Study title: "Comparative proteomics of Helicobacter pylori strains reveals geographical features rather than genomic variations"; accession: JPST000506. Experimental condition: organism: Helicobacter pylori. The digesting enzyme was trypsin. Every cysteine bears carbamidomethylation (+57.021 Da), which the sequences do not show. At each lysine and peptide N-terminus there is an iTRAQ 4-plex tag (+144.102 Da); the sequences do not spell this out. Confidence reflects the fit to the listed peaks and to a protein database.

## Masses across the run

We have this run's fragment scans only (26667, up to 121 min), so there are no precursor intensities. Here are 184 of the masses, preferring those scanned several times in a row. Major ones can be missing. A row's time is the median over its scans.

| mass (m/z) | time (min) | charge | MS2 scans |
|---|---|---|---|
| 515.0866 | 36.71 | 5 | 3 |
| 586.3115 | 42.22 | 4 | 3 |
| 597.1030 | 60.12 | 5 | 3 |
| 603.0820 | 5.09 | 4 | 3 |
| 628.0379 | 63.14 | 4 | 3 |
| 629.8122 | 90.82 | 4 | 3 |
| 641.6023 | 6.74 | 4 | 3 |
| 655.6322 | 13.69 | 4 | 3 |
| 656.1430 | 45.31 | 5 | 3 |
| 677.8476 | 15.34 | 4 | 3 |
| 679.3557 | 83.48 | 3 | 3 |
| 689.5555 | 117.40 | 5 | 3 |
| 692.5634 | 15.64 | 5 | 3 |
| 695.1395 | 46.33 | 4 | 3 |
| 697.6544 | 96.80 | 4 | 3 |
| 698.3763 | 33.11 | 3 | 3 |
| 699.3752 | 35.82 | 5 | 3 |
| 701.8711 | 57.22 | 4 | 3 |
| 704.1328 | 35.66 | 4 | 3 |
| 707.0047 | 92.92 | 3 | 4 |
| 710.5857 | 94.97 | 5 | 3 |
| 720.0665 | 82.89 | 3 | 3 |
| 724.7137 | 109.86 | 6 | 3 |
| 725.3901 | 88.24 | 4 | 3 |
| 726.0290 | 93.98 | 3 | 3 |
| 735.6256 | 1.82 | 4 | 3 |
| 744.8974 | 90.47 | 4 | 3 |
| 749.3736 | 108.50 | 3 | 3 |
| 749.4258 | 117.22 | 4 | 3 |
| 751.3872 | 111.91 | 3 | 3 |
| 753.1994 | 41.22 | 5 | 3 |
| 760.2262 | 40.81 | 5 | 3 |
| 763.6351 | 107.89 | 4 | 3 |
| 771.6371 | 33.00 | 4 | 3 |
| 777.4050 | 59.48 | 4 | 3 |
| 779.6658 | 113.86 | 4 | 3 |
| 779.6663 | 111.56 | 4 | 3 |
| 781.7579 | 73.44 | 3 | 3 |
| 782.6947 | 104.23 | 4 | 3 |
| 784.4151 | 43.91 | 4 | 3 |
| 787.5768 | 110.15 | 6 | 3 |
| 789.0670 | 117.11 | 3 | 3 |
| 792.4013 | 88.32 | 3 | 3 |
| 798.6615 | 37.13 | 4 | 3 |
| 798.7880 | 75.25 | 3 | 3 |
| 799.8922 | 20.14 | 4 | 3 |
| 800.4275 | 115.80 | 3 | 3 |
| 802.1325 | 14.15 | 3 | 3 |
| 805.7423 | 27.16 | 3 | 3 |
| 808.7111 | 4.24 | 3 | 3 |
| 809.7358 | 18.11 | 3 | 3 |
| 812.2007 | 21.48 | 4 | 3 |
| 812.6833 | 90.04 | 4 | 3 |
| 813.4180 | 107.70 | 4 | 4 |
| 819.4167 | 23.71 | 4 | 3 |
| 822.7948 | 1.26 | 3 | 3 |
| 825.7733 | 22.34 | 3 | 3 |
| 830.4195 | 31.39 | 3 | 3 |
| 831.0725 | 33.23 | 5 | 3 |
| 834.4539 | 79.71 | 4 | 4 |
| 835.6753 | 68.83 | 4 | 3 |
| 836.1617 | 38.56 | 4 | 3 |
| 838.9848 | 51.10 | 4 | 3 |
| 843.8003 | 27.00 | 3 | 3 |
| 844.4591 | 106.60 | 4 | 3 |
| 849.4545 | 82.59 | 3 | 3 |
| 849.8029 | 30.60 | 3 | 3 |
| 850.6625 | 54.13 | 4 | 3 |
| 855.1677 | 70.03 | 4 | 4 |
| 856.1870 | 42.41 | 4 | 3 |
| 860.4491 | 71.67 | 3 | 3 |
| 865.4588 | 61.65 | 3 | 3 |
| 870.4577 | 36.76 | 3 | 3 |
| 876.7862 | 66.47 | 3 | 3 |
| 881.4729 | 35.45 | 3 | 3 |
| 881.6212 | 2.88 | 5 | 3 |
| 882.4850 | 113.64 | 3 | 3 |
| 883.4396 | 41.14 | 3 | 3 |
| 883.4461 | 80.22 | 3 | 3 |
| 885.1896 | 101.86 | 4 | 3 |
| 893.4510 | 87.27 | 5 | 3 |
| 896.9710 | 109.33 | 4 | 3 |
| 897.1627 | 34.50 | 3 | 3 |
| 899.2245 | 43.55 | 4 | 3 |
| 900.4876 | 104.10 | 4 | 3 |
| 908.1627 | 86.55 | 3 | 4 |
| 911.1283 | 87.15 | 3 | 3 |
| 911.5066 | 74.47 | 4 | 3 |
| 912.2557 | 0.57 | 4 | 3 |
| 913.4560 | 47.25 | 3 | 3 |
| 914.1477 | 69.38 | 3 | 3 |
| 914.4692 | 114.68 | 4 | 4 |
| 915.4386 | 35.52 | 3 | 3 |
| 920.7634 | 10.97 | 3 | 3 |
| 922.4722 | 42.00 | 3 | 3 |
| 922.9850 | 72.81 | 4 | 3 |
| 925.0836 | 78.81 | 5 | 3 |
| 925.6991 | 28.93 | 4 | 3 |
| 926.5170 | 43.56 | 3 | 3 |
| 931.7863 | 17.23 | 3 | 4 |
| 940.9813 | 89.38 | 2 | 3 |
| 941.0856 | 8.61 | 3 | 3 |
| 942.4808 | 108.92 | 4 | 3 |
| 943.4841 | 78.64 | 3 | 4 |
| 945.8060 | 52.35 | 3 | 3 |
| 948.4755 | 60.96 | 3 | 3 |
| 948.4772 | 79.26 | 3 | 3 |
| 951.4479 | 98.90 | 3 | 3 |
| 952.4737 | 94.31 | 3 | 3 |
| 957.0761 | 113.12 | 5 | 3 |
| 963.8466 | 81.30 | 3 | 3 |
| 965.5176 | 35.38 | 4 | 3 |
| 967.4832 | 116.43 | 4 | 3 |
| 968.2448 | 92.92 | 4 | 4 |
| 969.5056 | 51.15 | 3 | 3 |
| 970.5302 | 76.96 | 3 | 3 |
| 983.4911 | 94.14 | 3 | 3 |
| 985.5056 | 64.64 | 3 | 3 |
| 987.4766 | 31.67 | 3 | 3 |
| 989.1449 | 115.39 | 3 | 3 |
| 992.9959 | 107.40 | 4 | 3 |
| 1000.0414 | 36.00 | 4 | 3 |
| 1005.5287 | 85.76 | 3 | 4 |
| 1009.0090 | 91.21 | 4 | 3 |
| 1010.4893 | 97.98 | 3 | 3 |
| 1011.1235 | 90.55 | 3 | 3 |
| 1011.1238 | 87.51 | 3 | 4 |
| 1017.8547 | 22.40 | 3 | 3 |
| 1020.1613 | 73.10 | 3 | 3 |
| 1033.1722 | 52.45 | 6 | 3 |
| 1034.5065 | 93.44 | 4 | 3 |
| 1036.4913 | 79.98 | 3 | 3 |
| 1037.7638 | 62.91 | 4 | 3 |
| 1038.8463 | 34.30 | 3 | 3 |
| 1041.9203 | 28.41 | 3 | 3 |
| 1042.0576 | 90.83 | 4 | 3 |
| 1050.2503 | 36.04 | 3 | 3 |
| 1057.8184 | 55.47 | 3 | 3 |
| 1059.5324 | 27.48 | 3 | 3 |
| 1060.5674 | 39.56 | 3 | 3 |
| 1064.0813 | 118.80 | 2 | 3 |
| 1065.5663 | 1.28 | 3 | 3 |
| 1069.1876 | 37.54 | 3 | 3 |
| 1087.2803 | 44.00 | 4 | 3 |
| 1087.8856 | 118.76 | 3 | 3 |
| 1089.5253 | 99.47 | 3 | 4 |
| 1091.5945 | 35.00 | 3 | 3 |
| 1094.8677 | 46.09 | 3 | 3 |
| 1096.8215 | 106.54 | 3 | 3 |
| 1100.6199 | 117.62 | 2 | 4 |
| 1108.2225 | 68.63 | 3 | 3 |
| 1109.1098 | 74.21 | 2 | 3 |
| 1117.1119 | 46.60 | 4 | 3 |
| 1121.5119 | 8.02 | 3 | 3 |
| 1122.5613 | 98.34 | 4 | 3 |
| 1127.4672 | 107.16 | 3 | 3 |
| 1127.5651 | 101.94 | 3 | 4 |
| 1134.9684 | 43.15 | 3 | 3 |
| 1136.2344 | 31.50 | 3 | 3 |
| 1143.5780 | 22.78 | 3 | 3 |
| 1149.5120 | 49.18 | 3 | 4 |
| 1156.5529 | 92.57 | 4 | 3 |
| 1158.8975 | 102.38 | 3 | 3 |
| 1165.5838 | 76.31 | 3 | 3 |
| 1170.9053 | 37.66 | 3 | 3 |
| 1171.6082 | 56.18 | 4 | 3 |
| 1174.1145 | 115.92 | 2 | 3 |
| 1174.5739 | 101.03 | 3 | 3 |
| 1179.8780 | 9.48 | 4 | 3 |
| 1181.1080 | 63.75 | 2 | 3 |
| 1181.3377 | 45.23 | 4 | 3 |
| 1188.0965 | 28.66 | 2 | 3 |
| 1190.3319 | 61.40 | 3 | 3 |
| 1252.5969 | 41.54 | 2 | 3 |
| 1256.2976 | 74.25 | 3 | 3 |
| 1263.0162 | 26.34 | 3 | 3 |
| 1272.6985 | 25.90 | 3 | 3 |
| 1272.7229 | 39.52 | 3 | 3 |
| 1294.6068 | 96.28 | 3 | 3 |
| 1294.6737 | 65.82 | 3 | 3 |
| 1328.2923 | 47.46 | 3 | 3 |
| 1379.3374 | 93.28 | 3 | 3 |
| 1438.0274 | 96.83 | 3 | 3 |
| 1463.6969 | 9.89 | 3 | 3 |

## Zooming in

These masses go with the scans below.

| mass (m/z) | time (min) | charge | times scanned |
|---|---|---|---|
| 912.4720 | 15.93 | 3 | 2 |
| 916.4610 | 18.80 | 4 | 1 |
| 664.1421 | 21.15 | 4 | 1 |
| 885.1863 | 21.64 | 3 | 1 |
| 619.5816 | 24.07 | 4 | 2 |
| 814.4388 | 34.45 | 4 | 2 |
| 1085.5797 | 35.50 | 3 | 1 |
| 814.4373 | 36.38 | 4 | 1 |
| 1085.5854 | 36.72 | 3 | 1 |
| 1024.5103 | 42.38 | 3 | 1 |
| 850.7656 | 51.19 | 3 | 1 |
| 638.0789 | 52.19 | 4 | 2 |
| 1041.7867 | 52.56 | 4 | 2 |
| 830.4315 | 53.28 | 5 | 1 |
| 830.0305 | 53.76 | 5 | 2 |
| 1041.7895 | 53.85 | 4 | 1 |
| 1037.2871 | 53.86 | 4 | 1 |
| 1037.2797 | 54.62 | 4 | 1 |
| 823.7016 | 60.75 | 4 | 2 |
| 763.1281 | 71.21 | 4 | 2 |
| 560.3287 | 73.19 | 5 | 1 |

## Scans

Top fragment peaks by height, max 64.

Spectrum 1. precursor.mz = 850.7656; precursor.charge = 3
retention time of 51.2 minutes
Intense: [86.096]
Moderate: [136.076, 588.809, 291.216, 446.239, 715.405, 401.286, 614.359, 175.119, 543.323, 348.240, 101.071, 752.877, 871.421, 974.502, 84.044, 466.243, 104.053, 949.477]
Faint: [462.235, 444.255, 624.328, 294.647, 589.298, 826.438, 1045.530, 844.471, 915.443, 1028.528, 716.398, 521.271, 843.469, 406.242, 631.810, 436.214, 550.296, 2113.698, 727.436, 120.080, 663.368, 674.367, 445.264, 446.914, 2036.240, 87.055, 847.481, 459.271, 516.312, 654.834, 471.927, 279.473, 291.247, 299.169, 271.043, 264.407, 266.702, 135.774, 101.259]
Identified fragments: 175.119 y(1), 401.286 y(3), 516.312 y(4), 715.405 y(7), 843.469 y(8), 974.502 y(9), 1045.530 y(10), 294.647 b(4)(2+), 949.477 b(7), 588.809 b(9)(2+), 624.328 b(10)(2+), 752.877 b(12)(2+), 826.438 y(8)-NH3, 1028.528 y(10)-NH3, 466.243 b(7)-H2O(2+), 445.264 a(3), 299.169 internal LNA, 84.044 imm E-H2O, 86.096 imm L/I, 87.055 imm N, 101.071 imm Q, 104.053 imm M, 120.080 imm F, 844.471 y(8) isotope
ID: RGDDFITLNAEQAMQGAADILR at M+1
Match confidence: very likely

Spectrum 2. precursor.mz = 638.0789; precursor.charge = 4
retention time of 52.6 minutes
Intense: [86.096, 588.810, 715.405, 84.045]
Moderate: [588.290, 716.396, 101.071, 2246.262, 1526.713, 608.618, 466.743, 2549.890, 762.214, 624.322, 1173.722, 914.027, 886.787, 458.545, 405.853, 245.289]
Identified fragments: 715.405 y(7), 588.290 b(4), 588.810 b(9)(2+), 624.322 b(10)(2+), 84.045 imm E-H2O, 86.096 imm L/I, 101.071 imm Q
ID: RGDDFITLNAEQAMQGAADILR
Match confidence: toss-up

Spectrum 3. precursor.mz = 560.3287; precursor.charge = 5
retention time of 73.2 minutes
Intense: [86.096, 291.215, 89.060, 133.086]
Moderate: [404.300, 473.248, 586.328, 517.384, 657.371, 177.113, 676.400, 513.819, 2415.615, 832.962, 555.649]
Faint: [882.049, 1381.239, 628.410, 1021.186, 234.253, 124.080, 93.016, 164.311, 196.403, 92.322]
Identified fragments: 291.215 y(1), 404.300 y(2), 517.384 y(3), 473.248 b(4), 586.328 b(5), 657.371 b(6), 513.819 b(8)(2+), 676.400 b(11)(2+), 832.962 b(14)(2+), 628.410 y(4)-H2O, 86.096 imm L/I
ID: AAEGIAPKPLDANQMAALVELLK at M+2
Match confidence: very likely

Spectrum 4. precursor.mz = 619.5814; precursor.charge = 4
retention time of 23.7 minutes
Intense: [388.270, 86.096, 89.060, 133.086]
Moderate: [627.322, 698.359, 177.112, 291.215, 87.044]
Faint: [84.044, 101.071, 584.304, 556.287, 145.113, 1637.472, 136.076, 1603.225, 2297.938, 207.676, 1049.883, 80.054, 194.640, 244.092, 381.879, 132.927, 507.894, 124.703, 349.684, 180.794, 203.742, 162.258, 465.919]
Identified fragments: 291.215 y(1), 388.270 y(2), 194.640 y(2)(2+), 556.287 b(4), 627.322 b(5), 698.359 b(6), 244.092 internal DQ, 84.044 imm E-H2O, 86.096 imm L/I, 101.071 imm Q, 136.076 imm Y
ID: PEGQAALDQLYSQLSNLDPK
Match confidence: very likely

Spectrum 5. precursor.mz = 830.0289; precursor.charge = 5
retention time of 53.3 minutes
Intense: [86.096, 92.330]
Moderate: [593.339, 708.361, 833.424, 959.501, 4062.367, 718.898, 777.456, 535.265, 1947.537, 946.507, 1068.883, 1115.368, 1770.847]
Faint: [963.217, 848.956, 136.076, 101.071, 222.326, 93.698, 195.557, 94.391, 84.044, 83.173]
Identified fragments: 593.339 y(4), 708.361 y(5), 535.265 b(4), 833.424 b(7), 946.507 b(8), 84.044 imm Q-NH3, 86.096 imm L/I, 101.071 imm Q
ID: FAGDLGQLVAGQIMQSPAGQTQQGQALAATANGIDSNTK
Match confidence: toss-up

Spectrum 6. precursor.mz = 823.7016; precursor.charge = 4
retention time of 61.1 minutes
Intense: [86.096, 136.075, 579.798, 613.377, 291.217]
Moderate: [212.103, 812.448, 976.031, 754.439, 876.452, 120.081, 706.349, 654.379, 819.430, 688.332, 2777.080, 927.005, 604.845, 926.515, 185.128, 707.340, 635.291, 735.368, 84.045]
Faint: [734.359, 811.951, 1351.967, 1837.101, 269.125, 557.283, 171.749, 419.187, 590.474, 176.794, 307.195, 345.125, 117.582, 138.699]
Identified fragments: 291.217 y(1), 613.377 y(5), 307.195 y(5)(2+), 604.845 y(11)(2+), 654.379 y(12)(2+), 754.439 y(14)(2+), 811.951 y(15)(2+), 706.349 b(5), 819.430 b(6), 876.452 b(7), 688.332 b(5)-H2O, 185.128 internal AL, 212.103 internal PN, 269.125 internal GPN, 84.045 imm E-H2O, 86.096 imm L/I, 120.081 imm F
ID: TPESFLGPNAALVDLDSLVSRPGPTPPGAK
Match confidence: very likely

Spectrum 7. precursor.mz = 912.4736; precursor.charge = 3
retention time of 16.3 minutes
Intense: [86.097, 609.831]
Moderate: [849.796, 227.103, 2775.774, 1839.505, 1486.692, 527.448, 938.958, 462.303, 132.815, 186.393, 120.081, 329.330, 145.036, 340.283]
Identified fragments: 609.831 b(8)(2+), 227.103 y(2)-H2O, 86.097 imm L/I, 120.081 imm F
ID: TKPMLETEVLDNDGGGLATIFEP
Match confidence: toss-up

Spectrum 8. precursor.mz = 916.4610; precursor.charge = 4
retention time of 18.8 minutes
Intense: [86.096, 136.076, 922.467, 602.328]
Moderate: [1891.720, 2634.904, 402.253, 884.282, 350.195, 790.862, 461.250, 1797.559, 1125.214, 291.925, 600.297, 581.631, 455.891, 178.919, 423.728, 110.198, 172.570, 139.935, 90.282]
Identified fragments: 922.467 y(6), 602.328 b(4), 402.253 y(2)-NH3, 86.096 imm L/I, 136.076 imm Y
ID: TLDQPFMLYLAYNAPHLPNDNPAPDQYQK
Match confidence: toss-up

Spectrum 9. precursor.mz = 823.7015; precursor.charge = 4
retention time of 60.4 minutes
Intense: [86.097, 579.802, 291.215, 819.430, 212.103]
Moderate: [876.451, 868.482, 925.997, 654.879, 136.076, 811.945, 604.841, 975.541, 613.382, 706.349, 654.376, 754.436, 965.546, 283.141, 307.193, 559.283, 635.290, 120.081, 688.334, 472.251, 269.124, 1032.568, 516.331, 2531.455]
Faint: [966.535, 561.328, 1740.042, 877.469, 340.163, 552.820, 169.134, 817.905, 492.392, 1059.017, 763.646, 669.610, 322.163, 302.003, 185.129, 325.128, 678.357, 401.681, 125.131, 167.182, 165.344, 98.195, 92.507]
Same precursor as scan 6. Recurring here: that scan's b(7), y(1), y(5), y(5)(2+), y(11)(2+), y(12)(2+), y(14)(2+) and y(15)(2+).
Identified fragments: 291.215 y(1), 516.331 y(4), 613.382 y(5), 307.193 y(5)(2+), 965.546 y(9), 561.328 y(10)(2+), 604.841 y(11)(2+), 654.376 y(12)(2+), 754.436 y(14)(2+), 811.945 y(15)(2+), 868.482 y(16)(2+), 925.997 y(17)(2+), 975.541 y(18)(2+), 472.251 b(3), 559.283 b(4), 706.349 b(5), 819.430 b(6), 876.451 b(7), 552.820 y(10)-NH3(2+), 966.535 y(18)-H2O(2+), 688.334 b(5)-H2O, 678.357 a(5), 185.129 internal AL, 212.103 internal PN, 269.124 internal GPN, 283.141 internal PNA, 86.097 imm L/I, 120.081 imm F
ID: TPESFLGPNAALVDLDSLVSRPGPTPPGAK
Match confidence: near certain

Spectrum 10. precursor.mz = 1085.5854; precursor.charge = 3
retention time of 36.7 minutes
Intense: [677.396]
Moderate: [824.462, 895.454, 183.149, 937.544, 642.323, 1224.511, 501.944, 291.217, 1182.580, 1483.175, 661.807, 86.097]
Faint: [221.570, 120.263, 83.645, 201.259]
Identified fragments: 291.217 y(1), 677.396 y(5), 824.462 y(6), 937.544 y(7), 642.323 b(5), 895.454 b(8), 1182.580 b(11), 86.097 imm L/I
ID: EPEAAGPVGTEPTVETLEPLGVLFPSTTK
Match confidence: very likely

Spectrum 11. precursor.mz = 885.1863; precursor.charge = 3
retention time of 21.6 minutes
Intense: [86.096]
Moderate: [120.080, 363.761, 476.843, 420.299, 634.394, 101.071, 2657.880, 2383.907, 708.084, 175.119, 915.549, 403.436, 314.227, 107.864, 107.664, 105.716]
Identified fragments: 175.119 y(1), 915.549 y(8), 314.227 b(3)(2+), 363.761 b(4)(2+), 420.299 b(5)(2+), 476.843 b(6)(2+), 634.394 b(9)(2+), 86.096 imm L/I
ID: KPLVIIAEDVDGEALSTLVLNR
Match confidence: very likely

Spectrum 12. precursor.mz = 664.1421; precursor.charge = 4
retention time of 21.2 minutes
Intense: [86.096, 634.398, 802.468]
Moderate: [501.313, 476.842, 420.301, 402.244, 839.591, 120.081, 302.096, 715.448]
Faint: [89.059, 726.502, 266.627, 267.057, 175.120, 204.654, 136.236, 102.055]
The same neutral mass as scan 11, at another charge and at about the same time. The peaks in common include scan 11's b(5)(2+), b(6)(2+), b(9)(2+) and y(1).
Identified fragments: 175.120 y(1), 402.244 y(3), 501.313 y(4), 715.448 y(6), 802.468 y(7), 726.502 b(4), 839.591 b(5), 420.301 b(5)(2+), 476.842 b(6)(2+), 634.398 b(9)(2+), 302.096 internal DGE, 86.096 imm L/I, 102.055 imm E
ID: KPLVIIAEDVDGEALSTLVLNR
Match confidence: very likely

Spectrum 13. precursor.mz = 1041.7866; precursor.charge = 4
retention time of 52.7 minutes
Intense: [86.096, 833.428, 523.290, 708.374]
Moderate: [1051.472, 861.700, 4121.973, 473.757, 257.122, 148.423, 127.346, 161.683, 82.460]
Identified fragments: 708.374 y(5), 833.428 b(7), 86.096 imm L/I
ID: FAGDLGQLVAGQIM(ox)QSPAGQTQQGQALAATANGIDSNTK at M+2
Match confidence: toss-up
Alternative assignments: FAGDLGQLVAGQIM(ox)QSPAGQTQQGQALAATAN(deam)GIDSNTK at M+1 (long shot)
The 1 Da shift has two readings: isotope or deamidation.

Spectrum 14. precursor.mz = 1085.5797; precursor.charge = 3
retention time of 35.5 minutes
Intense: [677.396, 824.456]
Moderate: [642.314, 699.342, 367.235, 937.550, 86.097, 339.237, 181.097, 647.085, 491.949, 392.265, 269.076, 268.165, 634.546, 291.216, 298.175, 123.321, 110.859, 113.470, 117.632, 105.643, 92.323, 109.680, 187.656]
The same precursor as scan 10. The peaks in common include that scan's b(5), y(1), y(5), y(6) and y(7).
Identified fragments: 291.216 y(1), 392.265 y(2), 677.396 y(5), 824.456 y(6), 937.550 y(7), 642.314 b(5), 699.342 b(6), 268.165 internal PLG, 298.175 internal PTV, 367.235 internal PLGV, 86.097 imm L/I
ID: EPEAAGPVGTEPTVETLEPLGVLFPSTTK
Match confidence: very likely

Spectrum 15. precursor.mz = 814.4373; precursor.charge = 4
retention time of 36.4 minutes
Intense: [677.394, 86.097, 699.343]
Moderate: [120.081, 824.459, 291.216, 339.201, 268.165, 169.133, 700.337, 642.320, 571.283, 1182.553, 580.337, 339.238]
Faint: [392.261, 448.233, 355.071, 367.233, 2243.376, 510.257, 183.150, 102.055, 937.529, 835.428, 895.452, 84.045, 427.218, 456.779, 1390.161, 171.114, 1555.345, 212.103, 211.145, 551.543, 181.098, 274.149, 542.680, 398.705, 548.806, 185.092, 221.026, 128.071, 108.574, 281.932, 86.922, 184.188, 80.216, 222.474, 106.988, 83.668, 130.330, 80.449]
The same neutral mass as scan 14, in a different charge state. The peaks in common include scan 14's b(5), b(6), y(1), y(2), y(5), y(6) and y(7).
Identified fragments: 291.216 y(1), 392.261 y(2), 580.337 y(4), 677.394 y(5), 339.201 y(5)(2+), 824.459 y(6), 937.529 y(7), 274.149 b(1), 571.283 b(4), 642.320 b(5), 699.343 b(6), 895.452 b(8), 1182.553 b(11), 171.114 internal LG, 183.150 internal PL-CO, 185.092 internal PS, 211.145 internal PL, 268.165 internal PLG, 367.233 internal PLGV, 427.218 internal EPTV, 84.045 imm E-H2O, 86.097 imm L/I, 102.055 imm E, 120.081 imm F
ID: EPEAAGPVGTEPTVETLEPLGVLFPSTTK
Match confidence: very likely

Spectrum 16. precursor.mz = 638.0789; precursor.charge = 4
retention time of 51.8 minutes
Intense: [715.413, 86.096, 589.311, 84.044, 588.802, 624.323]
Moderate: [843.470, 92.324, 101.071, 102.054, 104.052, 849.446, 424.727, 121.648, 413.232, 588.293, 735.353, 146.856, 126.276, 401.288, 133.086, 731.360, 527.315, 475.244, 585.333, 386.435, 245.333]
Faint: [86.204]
Identified fragments: 401.288 y(3), 715.413 y(7), 843.470 y(8), 588.293 b(4), 735.353 b(5), 424.727 b(6)(2+), 475.244 b(7)(2+), 588.802 b(9)(2+), 624.323 b(10)(2+), 413.232 y(8)-H2O(2+), 84.044 imm E-H2O, 86.096 imm L/I, 101.071 imm Q, 102.054 imm E, 104.052 imm M
ID: RGDDFITLNAEQAMQGAADILR
Match confidence: very likely

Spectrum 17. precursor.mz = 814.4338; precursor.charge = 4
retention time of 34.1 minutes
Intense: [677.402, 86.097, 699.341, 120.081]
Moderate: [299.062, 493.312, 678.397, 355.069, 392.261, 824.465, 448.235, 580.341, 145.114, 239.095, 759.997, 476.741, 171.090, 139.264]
Same neutral mass as scan 14, at another charge. Shared peaks include that scan's b(6), y(2), y(5) and y(6).
Identified fragments: 392.261 y(2), 493.312 y(3), 580.341 y(4), 677.402 y(5), 824.465 y(6), 699.341 b(6), 86.097 imm L/I, 120.081 imm F
ID: EPEAAGPVGTEPTVETLEPLGVLFPSTTK
Match confidence: toss-up

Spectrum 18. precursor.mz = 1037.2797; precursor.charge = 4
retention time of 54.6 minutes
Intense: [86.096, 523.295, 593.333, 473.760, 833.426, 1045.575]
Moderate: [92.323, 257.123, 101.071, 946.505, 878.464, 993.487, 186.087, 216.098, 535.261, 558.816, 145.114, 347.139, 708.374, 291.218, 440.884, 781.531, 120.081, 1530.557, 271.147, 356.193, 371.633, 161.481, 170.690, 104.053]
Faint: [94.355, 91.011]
Identified fragments: 291.218 y(1), 593.333 y(4), 878.464 y(7), 535.261 b(4), 833.426 b(7), 946.505 b(8), 1045.575 b(9), 186.087 internal GQ, 216.098 internal QS, 257.123 internal QQ, 347.139 internal MQS, 356.193 internal VAGQ, 86.096 imm L/I, 101.071 imm Q, 104.053 imm M, 120.081 imm F
ID: FAGDLGQLVAGQIMQSPAGQTQQGQALAATANGIDSNTK
Match confidence: toss-up

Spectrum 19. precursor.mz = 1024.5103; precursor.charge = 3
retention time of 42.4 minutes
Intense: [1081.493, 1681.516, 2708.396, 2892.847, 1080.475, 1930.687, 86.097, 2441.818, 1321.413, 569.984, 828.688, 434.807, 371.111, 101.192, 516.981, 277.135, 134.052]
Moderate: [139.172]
Identified fragments: none
ID: not identified

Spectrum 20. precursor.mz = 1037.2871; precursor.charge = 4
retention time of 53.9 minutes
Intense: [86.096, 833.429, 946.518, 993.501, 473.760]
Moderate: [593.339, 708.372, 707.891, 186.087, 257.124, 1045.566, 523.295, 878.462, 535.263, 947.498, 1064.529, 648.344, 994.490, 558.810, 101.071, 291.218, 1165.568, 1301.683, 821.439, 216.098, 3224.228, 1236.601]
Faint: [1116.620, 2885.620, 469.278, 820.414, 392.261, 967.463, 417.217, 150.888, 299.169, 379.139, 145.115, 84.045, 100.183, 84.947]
Identified fragments: 291.218 y(1), 392.261 y(2), 593.339 y(4), 708.372 y(5), 821.439 y(6), 878.462 y(7), 535.263 b(4), 648.344 b(5), 833.429 b(7), 946.518 b(8), 1045.566 b(9), 1116.620 b(10), 1301.683 b(12), 186.087 internal GQ, 216.098 internal QS, 257.124 internal QQ, 299.169 internal LGQ, 84.045 imm Q-NH3, 86.096 imm L/I, 101.071 imm Q
ID: FAGDLGQLVAGQIMQSPAGQTQQGQALAATANGIDSNTK
Match confidence: very likely

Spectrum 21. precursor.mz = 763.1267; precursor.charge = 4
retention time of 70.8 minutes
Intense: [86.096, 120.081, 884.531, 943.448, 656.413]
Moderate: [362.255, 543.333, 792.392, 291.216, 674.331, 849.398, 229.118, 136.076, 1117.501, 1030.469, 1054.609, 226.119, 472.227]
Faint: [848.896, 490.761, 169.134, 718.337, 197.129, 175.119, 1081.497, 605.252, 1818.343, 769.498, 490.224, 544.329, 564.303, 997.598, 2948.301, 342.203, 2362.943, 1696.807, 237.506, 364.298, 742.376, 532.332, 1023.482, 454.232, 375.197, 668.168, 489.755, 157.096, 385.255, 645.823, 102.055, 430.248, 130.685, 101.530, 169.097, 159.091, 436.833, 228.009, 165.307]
Identified fragments: 291.216 y(1), 362.255 y(2), 564.303 y(4), 792.392 y(7), 532.332 b(2), 490.761 b(5)(2+), 645.823 b(7)(2+), 674.331 b(8)(2+), 1696.807 b(11), 848.896 b(11)(2+), 718.337 y(6)-NH3, 120.081 imm F, 136.076 imm Y, 159.091 imm W, 849.398 b(11)(2+) isotope
ID: KDWFDFYGYADAPVFFGGNSDAK
Match confidence: very likely

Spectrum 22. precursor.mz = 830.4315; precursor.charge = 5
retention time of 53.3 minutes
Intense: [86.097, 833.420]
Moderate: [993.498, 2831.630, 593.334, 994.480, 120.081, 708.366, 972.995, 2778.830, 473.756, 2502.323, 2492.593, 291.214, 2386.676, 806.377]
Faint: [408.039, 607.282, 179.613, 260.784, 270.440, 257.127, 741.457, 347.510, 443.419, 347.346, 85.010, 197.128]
Identified fragments: 291.214 y(1), 593.334 y(4), 708.366 y(5), 993.498 y(8), 833.420 b(7), 86.097 imm L/I, 120.081 imm F
ID: FAGDLGQLVAGQIMQSPAGQTQQGQALAATAN(deam)GIDSNTK at M+1
Match confidence: toss-up

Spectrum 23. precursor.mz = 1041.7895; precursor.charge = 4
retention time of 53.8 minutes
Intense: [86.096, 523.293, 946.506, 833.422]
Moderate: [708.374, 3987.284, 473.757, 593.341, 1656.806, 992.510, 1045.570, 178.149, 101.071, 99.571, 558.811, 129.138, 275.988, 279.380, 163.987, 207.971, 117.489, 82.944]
Identified fragments: 593.341 y(4), 708.374 y(5), 992.510 y(8), 833.422 b(7), 946.506 b(8), 1045.570 b(9), 1656.806 y(32)-NH3(2+), 86.096 imm L/I, 101.071 imm Q
ID: FAGDLGQLVAGQIM(ox)QSPAGQTQQGQALAATANGIDSNTK at M+2
Match confidence: toss-up

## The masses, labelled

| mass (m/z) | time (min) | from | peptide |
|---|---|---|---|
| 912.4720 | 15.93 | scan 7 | TKPMLETEVLDNDGGGLATIFEP (uncertain) |
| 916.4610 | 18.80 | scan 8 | TLDQPFMLYLAYNAPHLPNDNPAPDQYQK (uncertain) |
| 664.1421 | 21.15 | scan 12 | KPLVIIAEDVDGEALSTLVLNR |
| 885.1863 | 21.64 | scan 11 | KPLVIIAEDVDGEALSTLVLNR |
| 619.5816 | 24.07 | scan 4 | PEGQAALDQLYSQLSNLDPK |
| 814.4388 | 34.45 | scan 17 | EPEAAGPVGTEPTVETLEPLGVLFPSTTK (uncertain) |
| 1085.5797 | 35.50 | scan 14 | EPEAAGPVGTEPTVETLEPLGVLFPSTTK |
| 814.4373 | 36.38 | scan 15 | EPEAAGPVGTEPTVETLEPLGVLFPSTTK |
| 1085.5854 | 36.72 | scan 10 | EPEAAGPVGTEPTVETLEPLGVLFPSTTK |
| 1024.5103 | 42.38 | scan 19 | unknown |
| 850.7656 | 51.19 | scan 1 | RGDDFITLNAEQAMQGAADILR at M+1 |
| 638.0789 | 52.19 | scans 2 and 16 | RGDDFITLNAEQAMQGAADILR |
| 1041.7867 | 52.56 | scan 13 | FAGDLGQLVAGQIM(ox)QSPAGQTQQGQALAATANGIDSNTK at M+2 (only a guess) |
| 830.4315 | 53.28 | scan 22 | FAGDLGQLVAGQIMQSPAGQTQQGQALAATAN(deam)GIDSNTK at M+1 (uncertain) |
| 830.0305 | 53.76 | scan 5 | FAGDLGQLVAGQIMQSPAGQTQQGQALAATANGIDSNTK (uncertain) |
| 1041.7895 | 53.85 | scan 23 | FAGDLGQLVAGQIM(ox)QSPAGQTQQGQALAATANGIDSNTK at M+2 (uncertain) |
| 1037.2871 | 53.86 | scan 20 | FAGDLGQLVAGQIMQSPAGQTQQGQALAATANGIDSNTK |
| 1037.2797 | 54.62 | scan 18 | FAGDLGQLVAGQIMQSPAGQTQQGQALAATANGIDSNTK (uncertain) |
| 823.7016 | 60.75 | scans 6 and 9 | TPESFLGPNAALVDLDSLVSRPGPTPPGAK |
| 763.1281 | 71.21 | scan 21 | KDWFDFYGYADAPVFFGGNSDAK |
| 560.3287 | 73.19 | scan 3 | AAEGIAPKPLDANQMAALVELLK at M+2 |